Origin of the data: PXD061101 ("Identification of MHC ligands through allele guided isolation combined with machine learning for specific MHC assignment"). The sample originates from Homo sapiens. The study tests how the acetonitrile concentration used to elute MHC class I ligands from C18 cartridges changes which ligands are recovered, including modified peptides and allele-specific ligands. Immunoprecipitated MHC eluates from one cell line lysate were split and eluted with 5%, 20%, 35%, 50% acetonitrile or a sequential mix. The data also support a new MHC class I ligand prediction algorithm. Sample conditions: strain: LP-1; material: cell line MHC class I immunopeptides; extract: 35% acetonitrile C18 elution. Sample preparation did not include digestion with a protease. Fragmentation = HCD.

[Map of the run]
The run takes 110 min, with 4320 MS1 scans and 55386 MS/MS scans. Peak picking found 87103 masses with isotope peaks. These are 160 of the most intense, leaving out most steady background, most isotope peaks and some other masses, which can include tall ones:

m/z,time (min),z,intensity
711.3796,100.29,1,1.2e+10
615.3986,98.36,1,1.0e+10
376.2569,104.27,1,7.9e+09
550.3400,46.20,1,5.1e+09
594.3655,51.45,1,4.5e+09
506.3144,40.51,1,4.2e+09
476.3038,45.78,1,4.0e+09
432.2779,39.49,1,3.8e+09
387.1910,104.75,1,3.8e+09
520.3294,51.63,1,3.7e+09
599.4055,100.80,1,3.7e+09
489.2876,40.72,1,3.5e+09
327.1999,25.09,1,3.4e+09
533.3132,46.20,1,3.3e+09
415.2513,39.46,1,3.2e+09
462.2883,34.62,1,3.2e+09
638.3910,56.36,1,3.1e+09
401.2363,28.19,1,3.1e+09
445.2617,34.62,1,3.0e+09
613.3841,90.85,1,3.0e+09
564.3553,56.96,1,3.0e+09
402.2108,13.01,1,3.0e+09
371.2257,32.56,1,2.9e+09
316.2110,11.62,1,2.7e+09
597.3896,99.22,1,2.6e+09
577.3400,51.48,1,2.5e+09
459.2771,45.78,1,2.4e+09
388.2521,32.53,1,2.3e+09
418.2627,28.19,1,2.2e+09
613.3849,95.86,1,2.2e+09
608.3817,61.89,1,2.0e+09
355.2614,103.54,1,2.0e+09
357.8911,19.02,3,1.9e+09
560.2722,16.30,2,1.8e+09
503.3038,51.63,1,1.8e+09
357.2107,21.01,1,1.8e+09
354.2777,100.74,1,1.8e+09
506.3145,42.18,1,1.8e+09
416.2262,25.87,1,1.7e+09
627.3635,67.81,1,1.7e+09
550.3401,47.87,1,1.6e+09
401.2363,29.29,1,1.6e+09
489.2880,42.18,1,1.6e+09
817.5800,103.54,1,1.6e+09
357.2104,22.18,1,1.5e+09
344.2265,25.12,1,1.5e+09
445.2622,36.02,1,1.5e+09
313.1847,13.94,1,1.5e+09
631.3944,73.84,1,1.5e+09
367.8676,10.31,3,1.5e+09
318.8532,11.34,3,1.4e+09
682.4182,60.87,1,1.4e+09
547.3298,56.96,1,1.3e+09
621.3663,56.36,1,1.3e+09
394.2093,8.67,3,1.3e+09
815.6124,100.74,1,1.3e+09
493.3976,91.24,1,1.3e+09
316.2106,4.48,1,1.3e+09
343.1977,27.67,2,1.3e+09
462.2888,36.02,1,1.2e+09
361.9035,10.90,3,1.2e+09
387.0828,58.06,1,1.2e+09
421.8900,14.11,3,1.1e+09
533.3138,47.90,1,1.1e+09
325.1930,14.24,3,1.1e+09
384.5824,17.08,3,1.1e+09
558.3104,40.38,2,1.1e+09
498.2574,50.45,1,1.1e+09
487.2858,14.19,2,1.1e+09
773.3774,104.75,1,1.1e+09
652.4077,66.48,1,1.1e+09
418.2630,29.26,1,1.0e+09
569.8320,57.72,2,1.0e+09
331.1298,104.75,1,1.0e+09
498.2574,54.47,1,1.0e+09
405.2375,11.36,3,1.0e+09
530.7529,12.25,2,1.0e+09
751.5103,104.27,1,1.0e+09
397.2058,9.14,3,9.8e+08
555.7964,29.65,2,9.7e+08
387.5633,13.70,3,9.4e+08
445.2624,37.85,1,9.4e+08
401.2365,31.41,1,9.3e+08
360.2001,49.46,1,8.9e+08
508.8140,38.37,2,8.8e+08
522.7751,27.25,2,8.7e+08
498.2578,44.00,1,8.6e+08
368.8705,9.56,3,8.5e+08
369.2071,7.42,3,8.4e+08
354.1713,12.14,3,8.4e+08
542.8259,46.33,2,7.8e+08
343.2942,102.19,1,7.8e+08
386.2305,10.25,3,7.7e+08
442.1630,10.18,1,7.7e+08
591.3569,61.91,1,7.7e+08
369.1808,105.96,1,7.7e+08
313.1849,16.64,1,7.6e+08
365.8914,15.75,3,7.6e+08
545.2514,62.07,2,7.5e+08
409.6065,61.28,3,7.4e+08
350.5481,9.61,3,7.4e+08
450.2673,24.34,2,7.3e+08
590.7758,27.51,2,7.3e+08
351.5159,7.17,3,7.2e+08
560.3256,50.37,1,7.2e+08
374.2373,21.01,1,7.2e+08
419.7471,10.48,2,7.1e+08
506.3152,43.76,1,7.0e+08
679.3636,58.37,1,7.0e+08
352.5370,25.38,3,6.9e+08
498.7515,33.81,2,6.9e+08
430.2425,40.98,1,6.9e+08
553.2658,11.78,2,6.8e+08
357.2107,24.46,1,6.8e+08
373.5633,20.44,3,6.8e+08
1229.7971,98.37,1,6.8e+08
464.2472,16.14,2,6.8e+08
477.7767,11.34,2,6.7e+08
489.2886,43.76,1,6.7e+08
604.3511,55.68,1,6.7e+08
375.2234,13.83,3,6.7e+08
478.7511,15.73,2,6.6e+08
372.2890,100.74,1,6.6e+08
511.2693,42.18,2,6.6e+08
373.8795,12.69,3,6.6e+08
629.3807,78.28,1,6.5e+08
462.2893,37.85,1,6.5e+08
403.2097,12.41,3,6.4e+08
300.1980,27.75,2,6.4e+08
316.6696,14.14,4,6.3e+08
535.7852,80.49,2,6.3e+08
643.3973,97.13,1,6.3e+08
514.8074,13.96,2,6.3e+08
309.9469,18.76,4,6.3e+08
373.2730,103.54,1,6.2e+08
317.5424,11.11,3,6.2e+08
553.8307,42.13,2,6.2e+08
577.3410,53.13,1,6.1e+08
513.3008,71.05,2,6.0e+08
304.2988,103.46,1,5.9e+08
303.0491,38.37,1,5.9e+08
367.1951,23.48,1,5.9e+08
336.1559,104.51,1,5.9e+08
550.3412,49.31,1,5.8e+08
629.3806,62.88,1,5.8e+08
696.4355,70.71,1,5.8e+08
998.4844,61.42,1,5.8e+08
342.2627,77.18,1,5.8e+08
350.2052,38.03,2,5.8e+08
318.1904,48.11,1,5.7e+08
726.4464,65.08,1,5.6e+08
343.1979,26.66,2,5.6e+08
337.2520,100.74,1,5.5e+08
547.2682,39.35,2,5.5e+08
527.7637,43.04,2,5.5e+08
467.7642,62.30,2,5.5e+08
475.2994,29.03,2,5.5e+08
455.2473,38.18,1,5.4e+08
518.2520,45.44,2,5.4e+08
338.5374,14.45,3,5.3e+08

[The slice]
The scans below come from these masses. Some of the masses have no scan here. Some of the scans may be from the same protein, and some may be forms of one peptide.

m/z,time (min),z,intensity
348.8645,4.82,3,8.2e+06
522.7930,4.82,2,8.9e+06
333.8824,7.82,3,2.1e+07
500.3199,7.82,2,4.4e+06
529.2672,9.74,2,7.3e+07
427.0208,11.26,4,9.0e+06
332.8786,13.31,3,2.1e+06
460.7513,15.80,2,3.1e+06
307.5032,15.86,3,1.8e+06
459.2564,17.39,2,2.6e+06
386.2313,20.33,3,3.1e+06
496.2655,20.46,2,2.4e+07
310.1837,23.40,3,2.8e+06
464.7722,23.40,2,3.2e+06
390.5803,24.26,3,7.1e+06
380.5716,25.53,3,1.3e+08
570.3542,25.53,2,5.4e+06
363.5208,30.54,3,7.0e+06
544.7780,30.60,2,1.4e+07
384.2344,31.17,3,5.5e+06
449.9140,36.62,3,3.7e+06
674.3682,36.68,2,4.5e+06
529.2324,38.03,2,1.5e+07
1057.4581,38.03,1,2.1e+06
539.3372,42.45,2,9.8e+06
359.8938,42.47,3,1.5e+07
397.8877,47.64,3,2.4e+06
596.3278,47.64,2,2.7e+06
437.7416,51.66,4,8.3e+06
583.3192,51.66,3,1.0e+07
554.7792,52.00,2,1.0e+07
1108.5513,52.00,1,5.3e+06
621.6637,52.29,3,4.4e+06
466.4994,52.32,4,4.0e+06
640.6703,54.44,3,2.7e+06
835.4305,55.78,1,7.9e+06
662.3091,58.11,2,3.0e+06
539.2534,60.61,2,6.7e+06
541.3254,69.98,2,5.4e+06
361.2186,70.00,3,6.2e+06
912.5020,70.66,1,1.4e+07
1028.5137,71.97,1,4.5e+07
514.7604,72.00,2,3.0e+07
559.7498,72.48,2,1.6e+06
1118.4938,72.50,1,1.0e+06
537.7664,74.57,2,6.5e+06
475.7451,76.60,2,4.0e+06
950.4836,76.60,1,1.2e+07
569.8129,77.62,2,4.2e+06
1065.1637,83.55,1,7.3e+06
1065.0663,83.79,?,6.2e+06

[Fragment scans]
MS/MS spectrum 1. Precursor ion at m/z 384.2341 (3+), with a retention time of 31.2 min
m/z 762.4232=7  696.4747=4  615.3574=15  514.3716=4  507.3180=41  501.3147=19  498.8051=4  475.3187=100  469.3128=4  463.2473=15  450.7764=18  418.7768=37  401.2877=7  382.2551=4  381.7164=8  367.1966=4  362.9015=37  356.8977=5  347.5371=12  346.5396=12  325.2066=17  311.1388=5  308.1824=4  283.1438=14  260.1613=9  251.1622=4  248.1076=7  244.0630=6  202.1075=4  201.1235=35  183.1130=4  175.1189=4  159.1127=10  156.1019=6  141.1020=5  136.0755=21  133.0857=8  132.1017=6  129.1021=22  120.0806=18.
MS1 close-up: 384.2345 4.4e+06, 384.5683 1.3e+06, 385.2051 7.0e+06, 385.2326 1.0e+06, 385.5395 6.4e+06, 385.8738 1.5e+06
Ranked matches:
1. HPRM[Oxidation]VILRL	strong, 90%
From: Bcl-2-like protein 11 (BCL2L11, O43521)
Fragment ions:
y1 132.1017
y3 401.2877
y4 514.3716
y8++ 507.3180
y6-CH4SO 696.4747
y8-CH4SO++ 475.3187
y8-NH3++ 498.8051
b6-NH3++ 367.1966
precursor-CH4SO+++ 362.9015

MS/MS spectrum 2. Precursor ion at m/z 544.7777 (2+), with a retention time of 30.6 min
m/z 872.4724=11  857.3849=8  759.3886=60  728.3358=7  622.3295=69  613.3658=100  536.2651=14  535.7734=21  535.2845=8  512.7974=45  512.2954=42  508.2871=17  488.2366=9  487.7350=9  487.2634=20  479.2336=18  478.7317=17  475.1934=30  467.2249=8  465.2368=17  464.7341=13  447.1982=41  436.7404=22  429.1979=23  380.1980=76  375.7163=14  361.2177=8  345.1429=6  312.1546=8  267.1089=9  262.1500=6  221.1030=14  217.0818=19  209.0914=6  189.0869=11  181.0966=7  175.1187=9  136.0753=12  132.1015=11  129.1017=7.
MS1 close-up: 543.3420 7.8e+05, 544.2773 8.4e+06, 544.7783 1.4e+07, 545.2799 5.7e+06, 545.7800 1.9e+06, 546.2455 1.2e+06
Ranked matches:
1. DTLHNFVSR	very strong, 99%
From: Dystonin (DST, Q03001)
Fragment ions:
y1 175.1187
y2 262.1500
y3 361.2177
y4 508.2871
y5 622.3295
y6 759.3886
y6++ 380.1980
y7 872.4724
y7++ 436.7404
y8++ 487.2634
b2 217.0818
b4 467.2249
b6 728.3358
b3-H2O 312.1546
a2 189.0869
precursor-H2O++ 535.7734
precursor-NH3++ 536.2651

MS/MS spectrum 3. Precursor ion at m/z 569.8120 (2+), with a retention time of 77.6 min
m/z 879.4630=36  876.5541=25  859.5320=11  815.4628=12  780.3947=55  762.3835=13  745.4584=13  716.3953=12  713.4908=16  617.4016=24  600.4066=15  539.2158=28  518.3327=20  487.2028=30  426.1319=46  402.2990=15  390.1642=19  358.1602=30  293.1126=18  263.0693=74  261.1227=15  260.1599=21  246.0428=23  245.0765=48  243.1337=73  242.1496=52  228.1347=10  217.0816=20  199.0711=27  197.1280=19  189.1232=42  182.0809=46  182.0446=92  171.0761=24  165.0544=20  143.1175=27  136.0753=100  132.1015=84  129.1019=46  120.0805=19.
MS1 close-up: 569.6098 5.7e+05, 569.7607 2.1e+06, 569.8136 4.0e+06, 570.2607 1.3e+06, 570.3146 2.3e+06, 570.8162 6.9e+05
Ranked matches:
1. DM[Oxidation]YLKLVQL	very strong, 99%
From: Fanconi anemia group A protein (FANCA, O15360)
Fragment ions:
y1 132.1015
y2 260.1599
y5 600.4066
y6 713.4908
y7 876.5541
b2 263.0693
b3 426.1319
b4 539.2158
b6 780.3947
b7 879.4630
y2-H2O 242.1496
y2-NH3 243.1337
y7-NH3 859.5320
b2-CH4SO 199.0711
b6-CH4SO 716.3953
b6-H2O 762.3835
b7-CH4SO 815.4628
internal VQ 228.1347
internal YLKL 518.3327
Y immonium 136.0753

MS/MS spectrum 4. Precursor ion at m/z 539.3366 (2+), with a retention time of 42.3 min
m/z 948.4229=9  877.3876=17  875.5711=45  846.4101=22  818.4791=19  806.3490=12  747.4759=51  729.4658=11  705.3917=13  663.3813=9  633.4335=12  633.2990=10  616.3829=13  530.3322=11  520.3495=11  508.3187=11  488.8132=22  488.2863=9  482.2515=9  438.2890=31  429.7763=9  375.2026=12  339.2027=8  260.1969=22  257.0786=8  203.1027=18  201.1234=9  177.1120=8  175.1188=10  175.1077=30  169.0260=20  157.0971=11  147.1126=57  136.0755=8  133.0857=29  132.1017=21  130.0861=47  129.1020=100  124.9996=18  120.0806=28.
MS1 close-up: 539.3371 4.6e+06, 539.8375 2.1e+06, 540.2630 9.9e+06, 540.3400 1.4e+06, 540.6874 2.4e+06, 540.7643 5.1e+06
Ranked matches:
1. TTKNLFLIK	very strong, 99%
From: NudC domain-containing protein 1 (NUDCD1, Q96RS6)
Fragment ions:
y1 147.1126
y2 260.1969
y4 520.3495
y5 633.4335
y6 747.4759
y7 875.5711
y7++ 438.2890
y8++ 488.8132
b2 203.1027
b6 705.3917
b7 818.4791
y1-H2O 129.1020
y1-NH3 130.0861
y7-NH3++ 429.7763
a2 175.1077
precursor-H2O++ 530.3322
internal NLF 375.2026
internal NLFL 488.2863
F immonium 120.0806

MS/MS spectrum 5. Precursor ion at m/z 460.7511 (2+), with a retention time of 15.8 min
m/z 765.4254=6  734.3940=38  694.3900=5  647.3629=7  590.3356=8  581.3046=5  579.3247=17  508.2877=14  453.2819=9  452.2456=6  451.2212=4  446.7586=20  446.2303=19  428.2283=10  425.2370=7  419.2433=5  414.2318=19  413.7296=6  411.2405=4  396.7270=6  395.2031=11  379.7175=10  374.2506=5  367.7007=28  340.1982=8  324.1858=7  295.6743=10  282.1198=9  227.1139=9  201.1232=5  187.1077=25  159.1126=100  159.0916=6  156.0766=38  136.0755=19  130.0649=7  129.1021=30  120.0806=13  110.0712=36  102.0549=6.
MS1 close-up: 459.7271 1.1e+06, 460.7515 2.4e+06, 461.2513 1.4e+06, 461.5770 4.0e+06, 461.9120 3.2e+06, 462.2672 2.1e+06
Ranked matches:
1. SVSGHLLAH	very strong, 99%
From: DNA topoisomerase 3-alpha (TOP3A, Q13472)
Fragment ions:
y1 156.0766
y2 227.1139
y3 340.1982
y4 453.2819
y5 590.3356
y5++ 295.6743
y6 647.3629
y6++ 324.1858
y7 734.3940
y7++ 367.7007
b2 187.1077
b6 581.3046
b7 694.3900
b8 765.4254
a2 159.1126
internal SGH 282.1198
internal SGHL 395.2031
H immonium 110.0712

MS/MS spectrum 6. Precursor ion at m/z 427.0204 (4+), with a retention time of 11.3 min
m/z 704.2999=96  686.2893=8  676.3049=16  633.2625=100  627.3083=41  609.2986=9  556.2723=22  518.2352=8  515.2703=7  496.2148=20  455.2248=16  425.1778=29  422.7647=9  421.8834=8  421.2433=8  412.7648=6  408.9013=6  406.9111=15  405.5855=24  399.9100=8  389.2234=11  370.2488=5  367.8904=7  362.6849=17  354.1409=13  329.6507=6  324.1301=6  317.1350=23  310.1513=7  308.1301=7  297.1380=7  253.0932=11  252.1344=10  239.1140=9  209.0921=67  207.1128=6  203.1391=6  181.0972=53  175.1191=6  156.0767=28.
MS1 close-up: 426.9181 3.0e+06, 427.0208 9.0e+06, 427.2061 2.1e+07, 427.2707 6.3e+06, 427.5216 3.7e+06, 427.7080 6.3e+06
Ranked matches:
1. GGQKVRLLKKALEKH	weak, 45%
From: Procollagen-lysine,2-oxoglutarate 5-dioxygenase 1 (PLOD1, Q02809), if the peptide is right
Fragment ions:
y1 156.0767
y3++ 207.1128
y14++++ 412.7648
b10+++ 370.2488
precursor-NH3++++ 422.7647

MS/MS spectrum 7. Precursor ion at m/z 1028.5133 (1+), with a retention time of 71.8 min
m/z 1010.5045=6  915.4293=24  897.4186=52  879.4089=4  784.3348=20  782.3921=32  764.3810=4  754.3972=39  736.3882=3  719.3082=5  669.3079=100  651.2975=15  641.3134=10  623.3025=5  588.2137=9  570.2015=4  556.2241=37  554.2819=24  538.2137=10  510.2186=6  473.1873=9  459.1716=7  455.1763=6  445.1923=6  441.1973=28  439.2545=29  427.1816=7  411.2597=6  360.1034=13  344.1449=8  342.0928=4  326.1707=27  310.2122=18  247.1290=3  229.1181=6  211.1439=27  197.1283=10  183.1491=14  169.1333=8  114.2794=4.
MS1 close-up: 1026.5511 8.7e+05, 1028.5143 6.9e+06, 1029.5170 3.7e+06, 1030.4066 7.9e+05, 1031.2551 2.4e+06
Ranked matches:
1. LPVEDDIDL	very strong, 99%
From: Protein disulfide-isomerase A6 (PDIA6, Q15084)
Fragment ions:
y2 247.1290
y6 719.3082
y8 915.4293
b2 211.1439
b3 310.2122
b4 439.2545
b5 554.2819
b6 669.3079
b7 782.3921
b8 897.4186
y2-H2O 229.1181
b6-H2O 651.2975
b7-H2O 764.3810
b8-H2O 879.4089
a2 183.1491
a4 411.2597
a6 641.3134
a7 754.3972
precursor-H2O 1010.5045
internal PV-CO 169.1333
internal PV 197.1283
internal PVE 326.1707
internal EDD-H2O 342.0928
internal VED 344.1449
internal EDD 360.1034
internal PVED 441.1973
internal VEDD 459.1716
internal EDDI 473.1873
internal PVEDD 556.2241

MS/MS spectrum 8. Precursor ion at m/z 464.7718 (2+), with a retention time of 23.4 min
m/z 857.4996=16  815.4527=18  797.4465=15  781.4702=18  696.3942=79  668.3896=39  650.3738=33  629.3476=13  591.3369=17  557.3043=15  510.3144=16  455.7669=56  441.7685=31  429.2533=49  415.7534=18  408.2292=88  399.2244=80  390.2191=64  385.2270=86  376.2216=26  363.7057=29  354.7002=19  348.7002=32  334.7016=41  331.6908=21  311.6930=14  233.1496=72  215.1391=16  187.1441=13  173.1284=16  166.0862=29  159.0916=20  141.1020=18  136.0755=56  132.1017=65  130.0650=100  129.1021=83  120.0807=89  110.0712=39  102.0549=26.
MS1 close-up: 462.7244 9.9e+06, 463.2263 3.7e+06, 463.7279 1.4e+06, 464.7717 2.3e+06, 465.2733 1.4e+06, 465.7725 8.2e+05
Ranked matches:
1. APRKGWTL	very strong, 98%
From: Procollagen-lysine,2-oxoglutarate 5-dioxygenase 1 (PLOD1, Q02809)
Fragment ions:
y1 132.1017
y2 233.1496
y7 857.4996
y7++ 429.2533
b5 510.3144
b6 696.3942
b6++ 348.7002
b7 797.4465
b7++ 399.2244
y2-H2O 215.1391
b7-H2O++ 390.2191
a2 141.1020
precursor-H2O++ 455.7669
W immonium 159.0916

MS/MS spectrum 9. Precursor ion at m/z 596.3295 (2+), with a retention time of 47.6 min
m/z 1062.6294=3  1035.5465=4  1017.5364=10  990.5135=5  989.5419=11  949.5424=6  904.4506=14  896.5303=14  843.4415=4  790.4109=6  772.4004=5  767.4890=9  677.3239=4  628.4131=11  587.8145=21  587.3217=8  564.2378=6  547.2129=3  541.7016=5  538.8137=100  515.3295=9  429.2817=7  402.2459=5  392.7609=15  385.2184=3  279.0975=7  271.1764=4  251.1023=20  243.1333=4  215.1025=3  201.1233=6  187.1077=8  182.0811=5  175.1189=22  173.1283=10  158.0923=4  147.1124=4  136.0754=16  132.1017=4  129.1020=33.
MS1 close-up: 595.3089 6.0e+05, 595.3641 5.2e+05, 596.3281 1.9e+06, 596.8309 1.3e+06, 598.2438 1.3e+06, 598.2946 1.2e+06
Ranked matches:
1. DYERIINLR	very strong, 99%
From: Aldehyde dehydrogenase family 3 member A2 (ALDH3A2, P51648)
Fragment ions:
y1 175.1189
y3 402.2459
y4 515.3295
y5 628.4131
y6++ 392.7609
y8++ 538.8137
b2 279.0975
b4 564.2378
b5 677.3239
b6 790.4109
b7 904.4506
b8 1017.5364
y1-NH3 158.0923
y2-NH3 271.1764
y3-NH3 385.2184
y6-NH3 767.4890
y7-NH3 896.5303
b4-NH3 547.2129
b6-H2O 772.4004
a2 251.1023
a8 989.5419
precursor-H2O++ 587.3217
precursor-NH3++ 587.8145
Y immonium 136.0754

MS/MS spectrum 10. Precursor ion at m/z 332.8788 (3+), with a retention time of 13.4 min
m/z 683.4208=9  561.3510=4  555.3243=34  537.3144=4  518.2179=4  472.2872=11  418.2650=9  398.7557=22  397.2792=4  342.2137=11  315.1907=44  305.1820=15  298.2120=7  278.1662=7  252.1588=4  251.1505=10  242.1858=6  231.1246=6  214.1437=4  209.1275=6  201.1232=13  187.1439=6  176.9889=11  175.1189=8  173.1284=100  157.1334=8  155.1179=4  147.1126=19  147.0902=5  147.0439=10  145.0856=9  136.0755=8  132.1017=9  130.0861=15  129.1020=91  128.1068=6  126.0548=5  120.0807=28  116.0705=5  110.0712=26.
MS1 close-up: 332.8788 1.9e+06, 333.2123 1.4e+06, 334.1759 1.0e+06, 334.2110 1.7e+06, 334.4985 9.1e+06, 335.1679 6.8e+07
Ranked matches:
1. SILKHLSAK	very strong, 99%
From: PHD finger protein 12 (PHF12, Q96QT6)
Fragment ions:
y1 147.1126
y3 305.1820
y4 418.2650
y5 555.3243
y5++ 278.1662
y6 683.4208
y6++ 342.2137
y7++ 398.7557
b2 201.1232
y1-H2O 129.1020
y1-NH3 130.0861
y5-H2O 537.3144
b5-H2O 561.3510
a2 173.1284
internal LK 242.1858
internal HL 251.1505
H immonium 110.0712

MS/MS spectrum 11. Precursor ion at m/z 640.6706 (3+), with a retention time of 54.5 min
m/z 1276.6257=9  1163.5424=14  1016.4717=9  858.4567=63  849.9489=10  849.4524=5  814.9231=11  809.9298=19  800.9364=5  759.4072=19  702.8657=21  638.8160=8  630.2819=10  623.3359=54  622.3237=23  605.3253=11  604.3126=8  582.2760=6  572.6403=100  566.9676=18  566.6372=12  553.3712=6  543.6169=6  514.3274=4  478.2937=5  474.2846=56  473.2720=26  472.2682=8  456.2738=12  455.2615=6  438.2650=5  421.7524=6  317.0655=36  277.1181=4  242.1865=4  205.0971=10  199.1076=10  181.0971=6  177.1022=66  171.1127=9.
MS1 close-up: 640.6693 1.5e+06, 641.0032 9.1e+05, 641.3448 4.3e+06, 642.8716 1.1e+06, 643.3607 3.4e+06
Ranked matches:
1. GFPTIKIFGSNKNRPED	very strong, 99%
From: Protein disulfide-isomerase A6 (PDIA6, Q15084)
Fragment ions:
y5 630.2819
y9 1016.4717
y10 1163.5424
y10++ 582.2760
y11 1276.6257
y11++ 638.8160
y12++ 702.8657
y13++ 759.4072
y14++ 809.9298
y15++ 858.4567
y15+++ 572.6403
b2 205.0971
y15-H2O++ 849.4524
y15-NH3++ 849.9489
b9-H2O++ 472.2682
a2 177.1022
internal PTIKI 553.3712

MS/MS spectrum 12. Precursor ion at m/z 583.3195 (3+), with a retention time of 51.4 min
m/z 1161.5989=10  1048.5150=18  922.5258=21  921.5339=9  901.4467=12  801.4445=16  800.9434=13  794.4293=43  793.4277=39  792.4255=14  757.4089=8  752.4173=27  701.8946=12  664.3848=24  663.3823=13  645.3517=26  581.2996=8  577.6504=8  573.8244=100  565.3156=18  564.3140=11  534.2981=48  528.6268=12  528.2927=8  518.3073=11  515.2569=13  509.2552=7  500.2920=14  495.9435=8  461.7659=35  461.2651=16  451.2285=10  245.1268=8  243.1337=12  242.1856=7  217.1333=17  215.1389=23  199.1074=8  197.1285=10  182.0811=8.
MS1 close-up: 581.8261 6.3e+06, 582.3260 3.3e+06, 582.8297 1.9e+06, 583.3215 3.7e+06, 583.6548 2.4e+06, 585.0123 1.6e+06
Ranked matches:
1. FPTIKIFGSNKNRPE	very strong, 99%
From: Protein disulfide-isomerase A6 (PDIA6, Q15084)
Fragment ions:
y4 515.2569
y6 757.4089
y8 901.4467
y8++ 451.2285
y9 1048.5150
y10 1161.5989
y10++ 581.2996
y11++ 645.3517
y12++ 701.8946
y14+++ 534.2981
b2 245.1268
b13++ 752.4173
b14++ 800.9434
b14-NH3++ 792.4255
a2 217.1333
precursor-NH3+++ 577.6504
b14++ isotope 801.4445

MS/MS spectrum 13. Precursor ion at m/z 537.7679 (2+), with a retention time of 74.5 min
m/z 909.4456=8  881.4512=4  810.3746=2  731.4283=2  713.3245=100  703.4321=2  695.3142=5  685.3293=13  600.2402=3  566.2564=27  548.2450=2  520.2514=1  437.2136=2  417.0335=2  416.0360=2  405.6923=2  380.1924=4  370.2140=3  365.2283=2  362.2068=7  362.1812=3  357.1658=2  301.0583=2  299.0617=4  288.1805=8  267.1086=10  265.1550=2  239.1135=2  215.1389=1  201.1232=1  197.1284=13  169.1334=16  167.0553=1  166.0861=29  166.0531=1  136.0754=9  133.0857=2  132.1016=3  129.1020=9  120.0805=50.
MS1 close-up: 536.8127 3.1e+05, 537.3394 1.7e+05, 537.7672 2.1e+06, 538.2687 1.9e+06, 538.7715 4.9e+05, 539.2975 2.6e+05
Ranked matches:
1. HEIGEFPVF	very strong, 99%
From: Histone-lysine N-methyltransferase NSD2 (NSD2, O96028)
Fragment ions:
y1 166.0861
y2 265.1550
y3 362.2068
b2 267.1086
b3 380.1924
b4 437.2136
b5 566.2564
b6 713.3245
b6++ 357.1658
b7 810.3746
b7++ 405.6923
b8 909.4456
b3-H2O 362.1812
b5-H2O 548.2450
b6-H2O 695.3142
a2 239.1135
a6 685.3293
a8 881.4512
internal PV-CO 169.1334
internal PV 197.1284
F immonium 120.0805

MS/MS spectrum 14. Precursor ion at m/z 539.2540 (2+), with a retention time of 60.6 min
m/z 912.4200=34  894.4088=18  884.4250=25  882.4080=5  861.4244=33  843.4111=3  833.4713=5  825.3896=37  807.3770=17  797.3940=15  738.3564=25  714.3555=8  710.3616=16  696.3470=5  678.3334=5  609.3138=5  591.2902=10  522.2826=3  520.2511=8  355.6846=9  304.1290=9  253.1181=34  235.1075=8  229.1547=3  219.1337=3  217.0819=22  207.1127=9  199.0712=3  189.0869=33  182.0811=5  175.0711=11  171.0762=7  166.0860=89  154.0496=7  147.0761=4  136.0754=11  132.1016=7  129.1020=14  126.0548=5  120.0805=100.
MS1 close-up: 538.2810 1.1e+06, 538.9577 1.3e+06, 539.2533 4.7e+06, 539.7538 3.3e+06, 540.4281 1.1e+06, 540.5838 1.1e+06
Ranked matches:
1. SEFRAFSSF	very strong, 99%
From: Lymphocyte function-associated antigen 3 (CD58, P19256)
Fragment ions:
y1 166.0860
y2 253.1181
y6 714.3555
y7 861.4244
b2 217.0819
b4 520.2511
b5 591.2902
b6 738.3564
b7 825.3896
b8 912.4200
y2-H2O 235.1075
y6-H2O 696.3470
y7-H2O 843.4111
b2-H2O 199.0712
b7-H2O 807.3770
b8-H2O 894.4088
a2 189.0869
a6 710.3616
a7 797.3940
a8 884.4250
internal SS-CO 147.0761
internal SS 175.0711
internal FRAF 522.2826
F immonium 120.0805

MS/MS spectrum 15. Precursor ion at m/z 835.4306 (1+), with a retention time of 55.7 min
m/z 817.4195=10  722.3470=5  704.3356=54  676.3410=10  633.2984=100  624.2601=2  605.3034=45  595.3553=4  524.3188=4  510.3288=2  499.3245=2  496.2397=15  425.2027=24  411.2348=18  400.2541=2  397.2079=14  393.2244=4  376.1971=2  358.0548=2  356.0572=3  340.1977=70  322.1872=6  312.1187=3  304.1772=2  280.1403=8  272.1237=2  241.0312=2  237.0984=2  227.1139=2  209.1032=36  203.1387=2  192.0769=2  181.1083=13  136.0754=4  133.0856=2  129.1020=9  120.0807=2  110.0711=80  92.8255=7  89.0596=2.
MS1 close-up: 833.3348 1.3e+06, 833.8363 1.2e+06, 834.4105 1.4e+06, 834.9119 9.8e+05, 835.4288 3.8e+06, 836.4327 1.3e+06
Ranked matches:
1. [Gln->pyro-Glu]-QEALAHAL	very strong, 99%
From: Nuclear mitotic apparatus protein 1 (NUMA1, Q14980)
Fragment ions:
y2 203.1387
y3 340.1977
y4 411.2348
y5 524.3188
y6 595.3553
b3 312.1187
b4 425.2027
b5 496.2397
b6 633.2984
b7 704.3356
y3-H2O 322.1872
y4-H2O 393.2244
a4 397.2079
a6 605.3034
a7 676.3410
precursor-H2O 817.4195
internal AH-CO 181.1083
internal AH 209.1032
internal AHA 280.1403
H immonium 110.0711

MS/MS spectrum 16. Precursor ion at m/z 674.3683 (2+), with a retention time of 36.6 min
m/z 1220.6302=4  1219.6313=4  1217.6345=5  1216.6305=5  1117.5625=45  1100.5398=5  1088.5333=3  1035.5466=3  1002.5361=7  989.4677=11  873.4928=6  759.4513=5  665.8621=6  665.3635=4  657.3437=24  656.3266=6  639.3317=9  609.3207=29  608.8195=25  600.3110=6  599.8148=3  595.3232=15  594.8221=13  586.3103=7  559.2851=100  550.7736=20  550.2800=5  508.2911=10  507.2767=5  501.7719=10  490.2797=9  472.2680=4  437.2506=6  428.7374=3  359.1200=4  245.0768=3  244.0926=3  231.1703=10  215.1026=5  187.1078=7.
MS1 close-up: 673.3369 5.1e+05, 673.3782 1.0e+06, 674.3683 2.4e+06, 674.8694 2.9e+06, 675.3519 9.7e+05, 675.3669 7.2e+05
Ranked matches:
1. KPRITYNEDVL	very strong, 99%
From: E3 ubiquitin-protein ligase ZNRF2 (ZNRF2, Q8NHG8)
Fragment ions:
y2 231.1703
y10 1219.6313
b6 759.4513
b7 873.4928
b7++ 437.2506
b8 1002.5361
b8++ 501.7719
b9 1117.5625
b9++ 559.2851
b10 1216.6305
b10++ 608.8195
b7-NH3++ 428.7374
b9-NH3 1100.5398
b9-H2O++ 550.2800
b9-NH3++ 550.7736
b10-H2O++ 599.8148
b10-NH3++ 600.3110
precursor-H2O++ 665.3635
internal DV-CO 187.1078
internal DV 215.1026
internal NE 244.0926
internal ED 245.0768
internal NED 359.1200
b10++ isotope 609.3207
precursor-H2O++ isotope 665.8621
b10 isotope 1217.6345
y10 isotope 1220.6302

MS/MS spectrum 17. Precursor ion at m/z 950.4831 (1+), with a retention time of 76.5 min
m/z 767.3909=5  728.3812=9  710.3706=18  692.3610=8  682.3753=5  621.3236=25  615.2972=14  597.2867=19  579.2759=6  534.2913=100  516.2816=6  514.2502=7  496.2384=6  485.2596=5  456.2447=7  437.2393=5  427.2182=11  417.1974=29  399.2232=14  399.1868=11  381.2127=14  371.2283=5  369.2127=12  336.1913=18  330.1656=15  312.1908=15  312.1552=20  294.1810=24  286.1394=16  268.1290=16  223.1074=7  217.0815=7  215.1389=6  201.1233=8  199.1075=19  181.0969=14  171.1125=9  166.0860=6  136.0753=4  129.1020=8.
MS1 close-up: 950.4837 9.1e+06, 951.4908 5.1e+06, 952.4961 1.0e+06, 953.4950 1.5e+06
Ranked matches:
1. DTISPTLGF	very strong, 99%
From: ADP-ribosylation factor-like protein 2 (ARL2, P36404)
Fragment ions:
y1 166.0860
y2 223.1074
y3 336.1913
y4 437.2393
y5 534.2913
y6 621.3236
b2 217.0815
b3 330.1656
b4 417.1974
b5 514.2502
b6 615.2972
b7 728.3812
y5-H2O 516.2816
b4-H2O 399.1868
b5-H2O 496.2384
b6-H2O 597.2867
b7-H2O 710.3706
b8-H2O 767.3909
internal LG 171.1125
internal PT-H2O 181.0969
internal PT 199.1075
internal IS 201.1233
internal TI 215.1389
internal SPT-H2O 268.1290
internal SPT 286.1394
internal PTL-H2O 294.1810
internal PTL 312.1908
internal PTLG 369.2127
internal TISP 399.2232

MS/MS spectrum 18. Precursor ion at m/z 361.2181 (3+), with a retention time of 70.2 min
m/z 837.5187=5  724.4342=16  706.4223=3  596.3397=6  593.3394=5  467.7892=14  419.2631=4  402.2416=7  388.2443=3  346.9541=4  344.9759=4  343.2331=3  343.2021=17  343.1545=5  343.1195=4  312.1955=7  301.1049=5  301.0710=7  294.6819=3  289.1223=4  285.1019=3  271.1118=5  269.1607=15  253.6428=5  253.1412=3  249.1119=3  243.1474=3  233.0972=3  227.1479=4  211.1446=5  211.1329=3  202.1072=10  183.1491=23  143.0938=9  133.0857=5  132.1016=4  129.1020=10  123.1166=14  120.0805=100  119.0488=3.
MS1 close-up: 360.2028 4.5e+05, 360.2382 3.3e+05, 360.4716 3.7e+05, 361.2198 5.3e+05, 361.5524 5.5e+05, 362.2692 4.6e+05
Ranked matches:
1. FPIKDLVHL	very strong, 99%
From: Carnitine O-palmitoyltransferase 2, mitochondrial (CPT2, P23786)
Fragment ions:
y1 132.1016
y2 269.1607
y5 596.3397
y6 724.4342
y7 837.5187
y7++ 419.2631
y8++ 467.7892
y8+++ 312.1955
y6-H2O 706.4223
internal PI-CO 183.1491
internal PI 211.1446
F immonium 120.0805

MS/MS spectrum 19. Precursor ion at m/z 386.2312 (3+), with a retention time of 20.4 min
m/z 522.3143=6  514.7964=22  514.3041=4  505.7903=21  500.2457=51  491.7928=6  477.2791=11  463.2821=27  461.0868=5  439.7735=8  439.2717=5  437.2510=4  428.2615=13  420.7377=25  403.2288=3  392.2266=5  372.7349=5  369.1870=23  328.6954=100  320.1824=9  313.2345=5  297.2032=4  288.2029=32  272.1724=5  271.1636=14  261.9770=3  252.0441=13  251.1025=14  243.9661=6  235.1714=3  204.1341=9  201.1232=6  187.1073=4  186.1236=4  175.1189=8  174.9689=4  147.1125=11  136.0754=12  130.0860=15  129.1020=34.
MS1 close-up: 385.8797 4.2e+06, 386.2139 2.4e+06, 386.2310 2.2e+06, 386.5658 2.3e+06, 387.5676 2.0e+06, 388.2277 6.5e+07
Ranked matches:
1. RLRDLEGIGK	very strong, 99%
From: Dystonin (DST, Q03001)
Fragment ions:
y1 147.1125
y2 204.1341
b4++ 271.1636
b6++ 392.2266
b7++ 420.7377
b8++ 477.2791
b9++ 505.7903
y1-H2O 129.1020
y1-NH3 130.0860
y2-H2O 186.1236
y2-NH3 187.1073

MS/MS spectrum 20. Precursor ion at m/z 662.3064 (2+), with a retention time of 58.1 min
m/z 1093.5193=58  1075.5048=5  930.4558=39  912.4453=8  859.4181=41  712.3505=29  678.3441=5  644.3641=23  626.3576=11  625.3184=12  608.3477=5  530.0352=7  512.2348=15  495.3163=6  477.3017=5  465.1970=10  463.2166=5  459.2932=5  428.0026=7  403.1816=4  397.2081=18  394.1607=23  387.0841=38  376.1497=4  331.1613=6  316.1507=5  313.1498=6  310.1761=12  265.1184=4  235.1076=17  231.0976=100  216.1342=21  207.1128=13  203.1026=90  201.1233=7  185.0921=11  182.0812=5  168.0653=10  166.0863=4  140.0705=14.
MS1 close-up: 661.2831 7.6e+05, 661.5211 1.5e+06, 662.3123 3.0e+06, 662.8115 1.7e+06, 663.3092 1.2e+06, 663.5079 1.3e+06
Ranked matches:
1. TEYAFSLDSKY	very strong, 99%
From: Protein TASOR 2 (TASOR2, Q5VWN6)
Fragment ions:
y1 182.0812
y2 310.1761
y3 397.2081
y4 512.2348
y5 625.3184
y6 712.3505
y7 859.4181
y8 930.4558
y9 1093.5193
b2 231.0976
b3 394.1607
b4 465.1970
y8-H2O 912.4453
y9-H2O 1075.5048
b3-H2O 376.1497
a2 203.1026
internal SL 201.1233
internal YA-CO 207.1128
internal SK 216.1342
internal YA 235.1076
internal DSK-H2O 313.1498
internal SLD 316.1507
internal DSK 331.1613
internal SLDS 403.1816
internal FSLD 463.2166

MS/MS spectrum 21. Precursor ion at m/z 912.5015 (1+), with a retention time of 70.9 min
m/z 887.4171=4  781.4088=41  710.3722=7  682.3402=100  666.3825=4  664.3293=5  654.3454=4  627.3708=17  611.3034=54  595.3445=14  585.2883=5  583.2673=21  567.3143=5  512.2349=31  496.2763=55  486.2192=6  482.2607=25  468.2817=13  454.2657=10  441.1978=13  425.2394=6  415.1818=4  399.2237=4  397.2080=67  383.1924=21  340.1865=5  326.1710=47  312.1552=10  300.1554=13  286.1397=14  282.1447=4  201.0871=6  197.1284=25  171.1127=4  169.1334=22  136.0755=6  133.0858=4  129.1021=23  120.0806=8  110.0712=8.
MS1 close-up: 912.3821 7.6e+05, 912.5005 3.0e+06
Ranked matches:
1. VADPVEAVL	moderate, 80%
2. PIDGIDAVL	very weak, 15%
The fragments do not clearly separate these candidates.
From: Nuclear mitotic apparatus protein 1 (NUMA1, Q14980), if the peptide is right
Fragment ions for the first candidate:
y6 627.3708
b2 171.1127
b3 286.1397
b4 383.1924
b5 482.2607
b6 611.3034
b7 682.3402
b8 781.4088
b7-H2O 664.3293
a5 454.2657
a7 654.3454
internal VEA-H2O 282.1447
internal VEA 300.1554
internal DPV 312.1552
internal PVE 326.1710
internal PVEA 397.2080
internal VEAV 399.2237
internal DPVE 441.1978
internal PVEAV 496.2763

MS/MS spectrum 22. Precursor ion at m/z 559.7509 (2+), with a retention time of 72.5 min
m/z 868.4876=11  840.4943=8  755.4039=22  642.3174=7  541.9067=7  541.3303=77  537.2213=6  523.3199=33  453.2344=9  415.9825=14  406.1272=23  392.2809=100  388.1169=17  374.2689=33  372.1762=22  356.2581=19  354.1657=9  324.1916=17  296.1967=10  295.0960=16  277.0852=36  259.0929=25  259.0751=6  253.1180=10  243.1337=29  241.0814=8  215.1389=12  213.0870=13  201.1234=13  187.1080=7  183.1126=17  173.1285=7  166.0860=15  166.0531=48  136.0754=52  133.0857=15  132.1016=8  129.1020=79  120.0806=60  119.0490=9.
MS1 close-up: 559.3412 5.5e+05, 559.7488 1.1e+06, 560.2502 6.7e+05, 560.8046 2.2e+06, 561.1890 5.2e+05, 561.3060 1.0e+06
Ranked matches:
1. [Gln->pyro-Glu]-QVIEEIEEM[Oxidation]	very strong, 99%
From: Fasciculation and elongation protein zeta-2 (FEZ2, Q9UHY8) (or a close relative)
Fragment ions:
y1 166.0531
y2 295.0960
y4 537.2213
b3 324.1916
b4 453.2344
y2-H2O 277.0852
y3-H2O 406.1272
a2 183.1126
a3 296.1967

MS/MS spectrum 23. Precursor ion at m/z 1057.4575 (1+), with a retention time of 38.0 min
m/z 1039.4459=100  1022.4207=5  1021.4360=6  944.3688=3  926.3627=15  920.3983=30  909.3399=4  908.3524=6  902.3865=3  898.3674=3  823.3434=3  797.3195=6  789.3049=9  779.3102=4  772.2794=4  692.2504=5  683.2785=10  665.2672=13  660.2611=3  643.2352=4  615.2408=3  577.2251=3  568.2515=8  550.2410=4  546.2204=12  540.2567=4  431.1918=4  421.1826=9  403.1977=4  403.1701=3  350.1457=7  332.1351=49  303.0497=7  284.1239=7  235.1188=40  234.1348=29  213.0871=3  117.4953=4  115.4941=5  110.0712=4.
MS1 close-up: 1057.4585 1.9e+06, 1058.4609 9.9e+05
Ranked matches:
1. HPDAFDNEL	very strong, 99%
From: Uridine-cytidine kinase 2 (UCK2, Q9BZX2)
Fragment ions:
y7 823.3434
y8 920.3983
b2 235.1188
b3 350.1457
b4 421.1826
b5 568.2515
b6 683.2785
b7 797.3195
b8 926.3627
y8-H2O 902.3865
b4-H2O 403.1701
b5-H2O 550.2410
b6-H2O 665.2672
b7-H2O 779.3102
b8-H2O 908.3524
b8-NH3 909.3399
a5 540.2567
a8 898.3674
precursor-H2O 1039.4459
internal PD 213.0871
internal PDA 284.1239
internal PDAF 431.1918
internal PDAFD 546.2204
internal PDAFDN 660.2611
H immonium 110.0712

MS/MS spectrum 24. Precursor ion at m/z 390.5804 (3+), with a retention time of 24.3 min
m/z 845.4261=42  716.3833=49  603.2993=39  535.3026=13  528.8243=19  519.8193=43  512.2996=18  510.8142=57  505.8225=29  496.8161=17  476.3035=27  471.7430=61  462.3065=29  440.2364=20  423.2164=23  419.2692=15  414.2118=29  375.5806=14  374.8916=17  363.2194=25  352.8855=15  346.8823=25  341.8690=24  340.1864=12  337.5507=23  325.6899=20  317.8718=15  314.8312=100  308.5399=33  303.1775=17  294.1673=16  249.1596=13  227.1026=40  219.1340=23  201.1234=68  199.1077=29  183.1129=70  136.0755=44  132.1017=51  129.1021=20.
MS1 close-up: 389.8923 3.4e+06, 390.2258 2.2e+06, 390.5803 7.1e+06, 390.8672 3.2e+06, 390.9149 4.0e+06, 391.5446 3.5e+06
Ranked matches:
1. RHFKRILSL	very strong, 99%
From: Aldehyde dehydrogenase family 3 member A2 (ALDH3A2, P51648)
Fragment ions:
y1 132.1017
y2 219.1340
b2 294.1673
b5++ 363.2194
b7++ 476.3035
b8++ 519.8193
y2-H2O 201.1234
b8-H2O++ 510.8142
Further peaks fit a co-eluting peptide: EVPELYHQR, charge 3, m/z 390.87; its peaks: y2 303.1775, y3 440.2364, y4 603.2993, y5 716.3833, y6 845.4261

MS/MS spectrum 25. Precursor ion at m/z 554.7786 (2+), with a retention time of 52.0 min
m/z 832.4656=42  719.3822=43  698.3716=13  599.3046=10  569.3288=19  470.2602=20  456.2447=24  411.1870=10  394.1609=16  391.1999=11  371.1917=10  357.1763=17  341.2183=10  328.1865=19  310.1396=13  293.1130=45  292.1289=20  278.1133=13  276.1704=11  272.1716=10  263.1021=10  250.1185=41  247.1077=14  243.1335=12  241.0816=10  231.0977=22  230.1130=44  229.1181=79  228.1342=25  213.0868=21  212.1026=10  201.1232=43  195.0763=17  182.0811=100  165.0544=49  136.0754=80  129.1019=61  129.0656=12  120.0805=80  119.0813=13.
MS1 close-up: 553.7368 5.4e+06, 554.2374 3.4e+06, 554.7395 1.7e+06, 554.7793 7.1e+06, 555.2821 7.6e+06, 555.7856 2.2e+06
Ranked matches:
1. VEVQLETQY	very strong, 99%
From: Protein orai-2 (ORAI2, Q96SN7)
Fragment ions:
y1 182.0811
y2 310.1396
y3 411.1870
b2 229.1181
b3 328.1865
b4 456.2447
b5 569.3288
b6 698.3716
y2-H2O 292.1289
y2-NH3 293.1130
y3-NH3 394.1609
a2 201.1232
internal TQ-H2O 212.1026
internal ET-H2O 213.0868
internal VQ 228.1342
internal TQ 230.1130
internal ET 231.0977
internal LE 243.1335
internal VQL 341.2183
internal EVQ 357.1763
internal QLE 371.1917
internal EVQL 470.2602
Y immonium 136.0754

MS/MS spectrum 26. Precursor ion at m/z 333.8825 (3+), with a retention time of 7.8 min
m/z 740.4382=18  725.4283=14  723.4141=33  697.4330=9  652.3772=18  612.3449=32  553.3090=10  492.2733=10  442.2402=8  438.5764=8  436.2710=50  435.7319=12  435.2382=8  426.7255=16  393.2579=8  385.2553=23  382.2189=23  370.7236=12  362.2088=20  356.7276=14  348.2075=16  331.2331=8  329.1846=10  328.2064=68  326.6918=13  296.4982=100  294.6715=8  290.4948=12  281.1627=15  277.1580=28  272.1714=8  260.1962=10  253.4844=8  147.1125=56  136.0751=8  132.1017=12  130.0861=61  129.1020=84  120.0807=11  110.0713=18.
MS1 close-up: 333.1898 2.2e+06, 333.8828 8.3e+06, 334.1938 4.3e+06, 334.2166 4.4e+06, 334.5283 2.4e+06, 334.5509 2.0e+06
Ranked matches:
1. KLRGDVAIK	strong, 90%
2. KRDVAVAIK	very weak, 5%
The fragments do not clearly separate these candidates.
From: Arfaptin-2 (ARFIP2, P53365)
Fragment ions for the first candidate:
y1 147.1125
y2 260.1962
y3 331.2331
y8++ 436.2710
b7 740.4382
b7++ 370.7236
y1-H2O 129.1020
y1-NH3 130.0861
b5-NH3 553.3090
b5-NH3++ 277.1580
b6-NH3 652.3772
b6-NH3++ 326.6918
b7-NH3 723.4141
b7-NH3++ 362.2088
precursor-NH3+++ 328.2064
internal LRGD 442.2402

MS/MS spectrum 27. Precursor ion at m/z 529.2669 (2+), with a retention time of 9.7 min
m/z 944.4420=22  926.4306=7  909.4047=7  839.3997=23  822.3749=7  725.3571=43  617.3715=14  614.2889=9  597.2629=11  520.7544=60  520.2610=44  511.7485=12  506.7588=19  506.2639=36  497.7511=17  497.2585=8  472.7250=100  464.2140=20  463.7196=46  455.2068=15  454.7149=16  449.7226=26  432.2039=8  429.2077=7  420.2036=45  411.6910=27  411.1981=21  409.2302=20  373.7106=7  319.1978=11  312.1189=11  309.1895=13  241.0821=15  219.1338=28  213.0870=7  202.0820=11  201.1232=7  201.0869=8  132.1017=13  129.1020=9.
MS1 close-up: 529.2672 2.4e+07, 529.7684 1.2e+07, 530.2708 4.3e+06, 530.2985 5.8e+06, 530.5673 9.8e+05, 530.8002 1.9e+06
Ranked matches:
1. [Gln->pyro-Glu]-QEAERKNSL	very strong, 99%
From: Nuclear mitotic apparatus protein 1 (NUMA1, Q14980)
Fragment ions:
y1 132.1017
y2 219.1338
y5 617.3715
y5++ 309.1895
y6++ 373.7106
y7++ 409.2302
b2 241.0821
b3 312.1189
b5 597.2629
b6 725.3571
b7 839.3997
b7++ 420.2036
b8 926.4306
b8++ 463.7196
y2-H2O 201.1232
b7-NH3 822.3749
b7-H2O++ 411.1981
b7-NH3++ 411.6910
b8-NH3 909.4047
b8-H2O++ 454.7149
b8-NH3++ 455.2068
a2 213.0870
precursor-H2O++ 520.2610
precursor-NH3++ 520.7544
internal EA 201.0869
internal NS 202.0820

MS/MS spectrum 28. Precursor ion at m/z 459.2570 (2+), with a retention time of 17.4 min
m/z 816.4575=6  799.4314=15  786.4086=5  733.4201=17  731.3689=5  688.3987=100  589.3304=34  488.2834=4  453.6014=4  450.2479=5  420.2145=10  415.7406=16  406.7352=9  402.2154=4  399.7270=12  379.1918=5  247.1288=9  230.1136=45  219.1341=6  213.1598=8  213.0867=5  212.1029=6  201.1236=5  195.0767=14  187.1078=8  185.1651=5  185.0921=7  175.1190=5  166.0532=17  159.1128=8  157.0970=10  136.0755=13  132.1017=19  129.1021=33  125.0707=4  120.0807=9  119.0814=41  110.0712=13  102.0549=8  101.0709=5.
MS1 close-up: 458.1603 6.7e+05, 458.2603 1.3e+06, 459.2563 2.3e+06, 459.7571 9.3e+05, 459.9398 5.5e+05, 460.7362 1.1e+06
Ranked matches:
1. TQVTREAI	very strong, 98%
From: SHC-transforming protein 1 (SHC1, P29353) (or a close relative)
Fragment ions:
y1 132.1017
y4 488.2834
y5 589.3304
y6 688.3987
y7 816.4575
b2 230.1136
b7 786.4086
y7-NH3 799.4314
y7-H2O++ 399.7270
b2-H2O 212.1029
b2-NH3 213.0867
precursor-H2O++ 450.2479
internal VT 201.1236
Q immonium 101.0709
E immonium 102.0549

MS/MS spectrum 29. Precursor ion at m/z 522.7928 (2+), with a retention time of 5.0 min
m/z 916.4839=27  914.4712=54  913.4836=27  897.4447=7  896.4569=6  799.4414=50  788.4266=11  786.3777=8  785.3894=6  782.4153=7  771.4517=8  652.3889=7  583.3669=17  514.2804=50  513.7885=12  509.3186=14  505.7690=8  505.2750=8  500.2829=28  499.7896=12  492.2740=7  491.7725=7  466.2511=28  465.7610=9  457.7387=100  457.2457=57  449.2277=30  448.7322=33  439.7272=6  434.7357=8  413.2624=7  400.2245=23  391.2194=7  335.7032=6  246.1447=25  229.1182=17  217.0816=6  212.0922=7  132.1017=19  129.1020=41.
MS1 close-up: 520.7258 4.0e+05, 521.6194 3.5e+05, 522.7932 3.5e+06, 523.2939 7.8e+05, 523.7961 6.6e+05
Ranked matches:
1. KQRVASENL	very strong, 99%
From: Nuclear mitotic apparatus protein 1 (NUMA1, Q14980)
Fragment ions:
y1 132.1017
y2 246.1447
y7 788.4266
y8 916.4839
b3 413.2624
b5 583.3669
b6++ 335.7032
b7 799.4414
b7++ 400.2245
b8 913.4836
b8++ 457.2457
y2-NH3 229.1182
b6-H2O 652.3889
b7-NH3 782.4153
b7-H2O++ 391.2194
b8-NH3 896.4569
b8-NH3++ 448.7322
a7 771.4517
precursor-H2O++ 513.7885
precursor-NH3++ 514.2804
internal SE 217.0816

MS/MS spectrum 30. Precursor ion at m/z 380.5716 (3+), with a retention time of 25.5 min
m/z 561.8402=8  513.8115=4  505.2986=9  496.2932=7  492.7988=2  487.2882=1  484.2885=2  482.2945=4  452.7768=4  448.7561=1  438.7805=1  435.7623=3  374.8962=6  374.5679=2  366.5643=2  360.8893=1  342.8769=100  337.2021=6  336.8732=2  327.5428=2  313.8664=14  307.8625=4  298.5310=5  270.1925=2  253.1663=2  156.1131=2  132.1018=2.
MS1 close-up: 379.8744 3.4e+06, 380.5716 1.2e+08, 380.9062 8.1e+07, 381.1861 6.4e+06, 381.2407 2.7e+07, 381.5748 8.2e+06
Ranked matches:
1. LRLPRRESL	strong, 90%
From: Uncharacterized protein LINC03040 (LINC03040, Q8N319)
Fragment ions:
y1 132.1018
y7++ 435.7623
y8++ 513.8115
y8+++ 342.8769
b2 270.1925
y8-NH3++ 505.2986
b2-NH3 253.1663
b7-NH3++ 452.7768
b8-NH3++ 496.2932
precursor-H2O+++ 374.5679
precursor-NH3+++ 374.8962

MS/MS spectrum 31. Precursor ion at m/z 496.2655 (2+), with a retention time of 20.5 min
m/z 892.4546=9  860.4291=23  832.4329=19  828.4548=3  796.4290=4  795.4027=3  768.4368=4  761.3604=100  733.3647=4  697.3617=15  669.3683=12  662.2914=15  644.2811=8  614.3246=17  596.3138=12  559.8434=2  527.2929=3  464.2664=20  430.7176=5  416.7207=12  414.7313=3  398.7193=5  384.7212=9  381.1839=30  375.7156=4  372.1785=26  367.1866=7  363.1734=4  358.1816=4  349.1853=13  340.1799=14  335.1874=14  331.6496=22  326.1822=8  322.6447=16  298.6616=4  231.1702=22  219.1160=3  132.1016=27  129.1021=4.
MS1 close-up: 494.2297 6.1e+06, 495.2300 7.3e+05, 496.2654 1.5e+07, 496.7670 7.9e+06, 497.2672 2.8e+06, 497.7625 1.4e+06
Ranked matches:
1. VPRSSSM[Oxidation]VL	very strong, 99%
From: E3 ubiquitin-protein ligase MARCHF7 (MARCHF7, Q9H992)
Fragment ions:
y1 132.1016
y2 231.1702
y7 795.4027
y8 892.4546
b5 527.2929
b6 614.3246
b7 761.3604
b7++ 381.1839
b8 860.4291
b8++ 430.7176
y8-CH4SO 828.4548
b6-H2O 596.3138
b6-H2O++ 298.6616
b7-CH4SO 697.3617
b7-H2O++ 372.1785
b8-CH4SO 796.4290
a7 733.3647
a8 832.4329
precursor-CH4SO++ 464.2664
internal PRSSSM[Oxidation] 662.2914

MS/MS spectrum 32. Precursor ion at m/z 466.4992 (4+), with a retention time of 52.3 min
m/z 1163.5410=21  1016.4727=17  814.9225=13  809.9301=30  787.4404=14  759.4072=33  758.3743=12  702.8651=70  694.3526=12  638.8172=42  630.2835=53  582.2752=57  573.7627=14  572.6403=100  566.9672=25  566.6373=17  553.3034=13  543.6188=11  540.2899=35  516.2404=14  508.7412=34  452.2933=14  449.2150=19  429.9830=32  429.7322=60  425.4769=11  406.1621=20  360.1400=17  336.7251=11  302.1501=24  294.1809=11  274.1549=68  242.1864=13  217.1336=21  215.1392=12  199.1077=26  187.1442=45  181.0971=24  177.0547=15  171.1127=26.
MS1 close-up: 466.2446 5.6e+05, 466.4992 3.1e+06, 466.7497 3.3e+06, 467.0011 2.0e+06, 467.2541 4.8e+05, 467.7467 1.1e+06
Against scan 11, the neutral mass is about 57.02 Da lighter. Shared peaks include scan 11's y9, y10, y10++, y11++, y12++, y13++, y14++ and y15+++.
Ranked matches:
1. FPTIKIFGSNKNRPED	very strong, 99%
From: Protein disulfide-isomerase A6 (PDIA6, Q15084)
Fragment ions:
y3 360.1400
y4 516.2404
y5 630.2835
y6 758.3743
y9 1016.4727
y9++ 508.7412
y10 1163.5410
y10++ 582.2752
y11++ 638.8172
y12++ 702.8651
y13++ 759.4072
y14++ 809.9301
y14+++ 540.2899
y15+++ 572.6403
y15++++ 429.7322
b5++ 294.1809
b10++ 553.3034
y10-NH3++ 573.7627
y12-NH3++ 694.3526
a2 217.1336
internal PT-CO 171.1127
internal PT-H2O 181.0971
internal TI-CO 187.1442
internal PT 199.1077
internal TI 215.1392
internal IK 242.1864
y15++++ isotope 429.9830

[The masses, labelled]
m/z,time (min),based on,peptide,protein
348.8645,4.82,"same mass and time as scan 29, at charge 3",KQRVASENL,NUMA1
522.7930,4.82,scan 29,KQRVASENL,NUMA1
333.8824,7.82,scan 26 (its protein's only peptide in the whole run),KLRGDVAIK,ARFIP2 (rests on one peptide)
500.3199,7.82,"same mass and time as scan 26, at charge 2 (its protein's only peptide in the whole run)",KLRGDVAIK,ARFIP2 (rests on one peptide)
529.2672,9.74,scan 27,[Gln->pyro-Glu]-QEAERKNSL,NUMA1
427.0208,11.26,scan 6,GGQKVRLLKKALEKH (only a guess),"PLOD1, if the peptide is right"
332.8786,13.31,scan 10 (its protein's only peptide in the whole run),SILKHLSAK,PHF12 (rests on one peptide)
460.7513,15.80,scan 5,SVSGHLLAH,TOP3A
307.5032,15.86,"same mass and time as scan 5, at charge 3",SVSGHLLAH,TOP3A
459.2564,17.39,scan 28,TQVTREAI,SHC1 (or a close relative)
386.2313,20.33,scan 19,RLRDLEGIGK,DST
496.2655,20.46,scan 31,VPRSSSM[Oxidation]VL,MARCHF7
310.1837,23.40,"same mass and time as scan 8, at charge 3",APRKGWTL,PLOD1
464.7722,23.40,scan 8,APRKGWTL,PLOD1
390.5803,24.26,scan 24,RHFKRILSL,ALDH3A2
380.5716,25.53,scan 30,LRLPRRESL,LINC03040
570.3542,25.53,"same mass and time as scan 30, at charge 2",LRLPRRESL,LINC03040
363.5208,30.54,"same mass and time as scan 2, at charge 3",DTLHNFVSR,DST
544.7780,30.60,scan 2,DTLHNFVSR,DST
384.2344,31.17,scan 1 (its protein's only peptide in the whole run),HPRM[Oxidation]VILRL,BCL2L11 (rests on one peptide)
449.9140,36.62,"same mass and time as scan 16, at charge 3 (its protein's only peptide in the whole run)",KPRITYNEDVL,ZNRF2 (rests on one peptide)
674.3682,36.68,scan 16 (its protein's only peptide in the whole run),KPRITYNEDVL,ZNRF2 (rests on one peptide)
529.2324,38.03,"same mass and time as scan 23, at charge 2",HPDAFDNEL,UCK2
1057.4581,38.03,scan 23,HPDAFDNEL,UCK2
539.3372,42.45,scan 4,TTKNLFLIK,NUDCD1
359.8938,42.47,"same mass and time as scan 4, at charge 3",TTKNLFLIK,NUDCD1
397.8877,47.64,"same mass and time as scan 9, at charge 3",DYERIINLR,ALDH3A2
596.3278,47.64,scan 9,DYERIINLR,ALDH3A2
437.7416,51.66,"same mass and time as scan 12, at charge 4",FPTIKIFGSNKNRPE,PDIA6
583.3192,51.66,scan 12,FPTIKIFGSNKNRPE,PDIA6
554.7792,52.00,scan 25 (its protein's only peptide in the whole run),VEVQLETQY,ORAI2 (rests on one peptide)
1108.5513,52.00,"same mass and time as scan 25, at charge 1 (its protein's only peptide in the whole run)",VEVQLETQY,ORAI2 (rests on one peptide)
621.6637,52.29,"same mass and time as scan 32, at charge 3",FPTIKIFGSNKNRPED,PDIA6
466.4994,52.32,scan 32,FPTIKIFGSNKNRPED,PDIA6
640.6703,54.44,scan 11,GFPTIKIFGSNKNRPED,PDIA6
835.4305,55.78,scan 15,[Gln->pyro-Glu]-QEALAHAL,NUMA1
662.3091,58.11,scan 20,TEYAFSLDSKY,TASOR2
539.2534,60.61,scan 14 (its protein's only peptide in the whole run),SEFRAFSSF,CD58 (rests on one peptide)
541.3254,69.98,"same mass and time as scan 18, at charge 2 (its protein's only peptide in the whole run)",FPIKDLVHL,CPT2 (rests on one peptide)
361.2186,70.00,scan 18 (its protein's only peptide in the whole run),FPIKDLVHL,CPT2 (rests on one peptide)
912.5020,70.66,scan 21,VADPVEAVL (uncertain),"NUMA1, if the peptide is right"
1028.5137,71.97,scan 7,LPVEDDIDL,PDIA6
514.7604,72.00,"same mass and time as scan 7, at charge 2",LPVEDDIDL,PDIA6
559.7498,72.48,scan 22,[Gln->pyro-Glu]-QVIEEIEEM[Oxidation],FEZ2 (or a close relative)
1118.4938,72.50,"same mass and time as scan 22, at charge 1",[Gln->pyro-Glu]-QVIEEIEEM[Oxidation],FEZ2 (or a close relative)
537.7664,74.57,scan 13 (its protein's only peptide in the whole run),HEIGEFPVF,NSD2 (rests on one peptide)
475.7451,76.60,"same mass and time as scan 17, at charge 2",DTISPTLGF,ARL2
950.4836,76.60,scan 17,DTISPTLGF,ARL2
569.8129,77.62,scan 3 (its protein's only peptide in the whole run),DM[Oxidation]YLKLVQL,FANCA (rests on one peptide)
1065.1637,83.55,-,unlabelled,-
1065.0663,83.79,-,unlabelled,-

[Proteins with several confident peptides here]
- Scans 2 and 19: 2 peptides of Dystonin (DST, Q03001). These scans cover residues 699-707 and 1281-1290 of its 7570 residues.
- Scans 7, 11, 12 and 32: 4 peptides of Protein disulfide-isomerase A6 (PDIA6, Q15084). These scans cover residues 97-113 and 419-427 of its 440 residues.
- Scans 9 and 24: 2 peptides of Aldehyde dehydrogenase family 3 member A2 (ALDH3A2, P51648). These scans cover residues 278-294 of its 485 residues.
- Scans 15, 27 and 29: 3 peptides of Nuclear mitotic apparatus protein 1 (NUMA1, Q14980). These scans cover residues 1049-1056, 1218-1226 and 1303-1311 of its 2115 residues. Scan 21 may belong here too.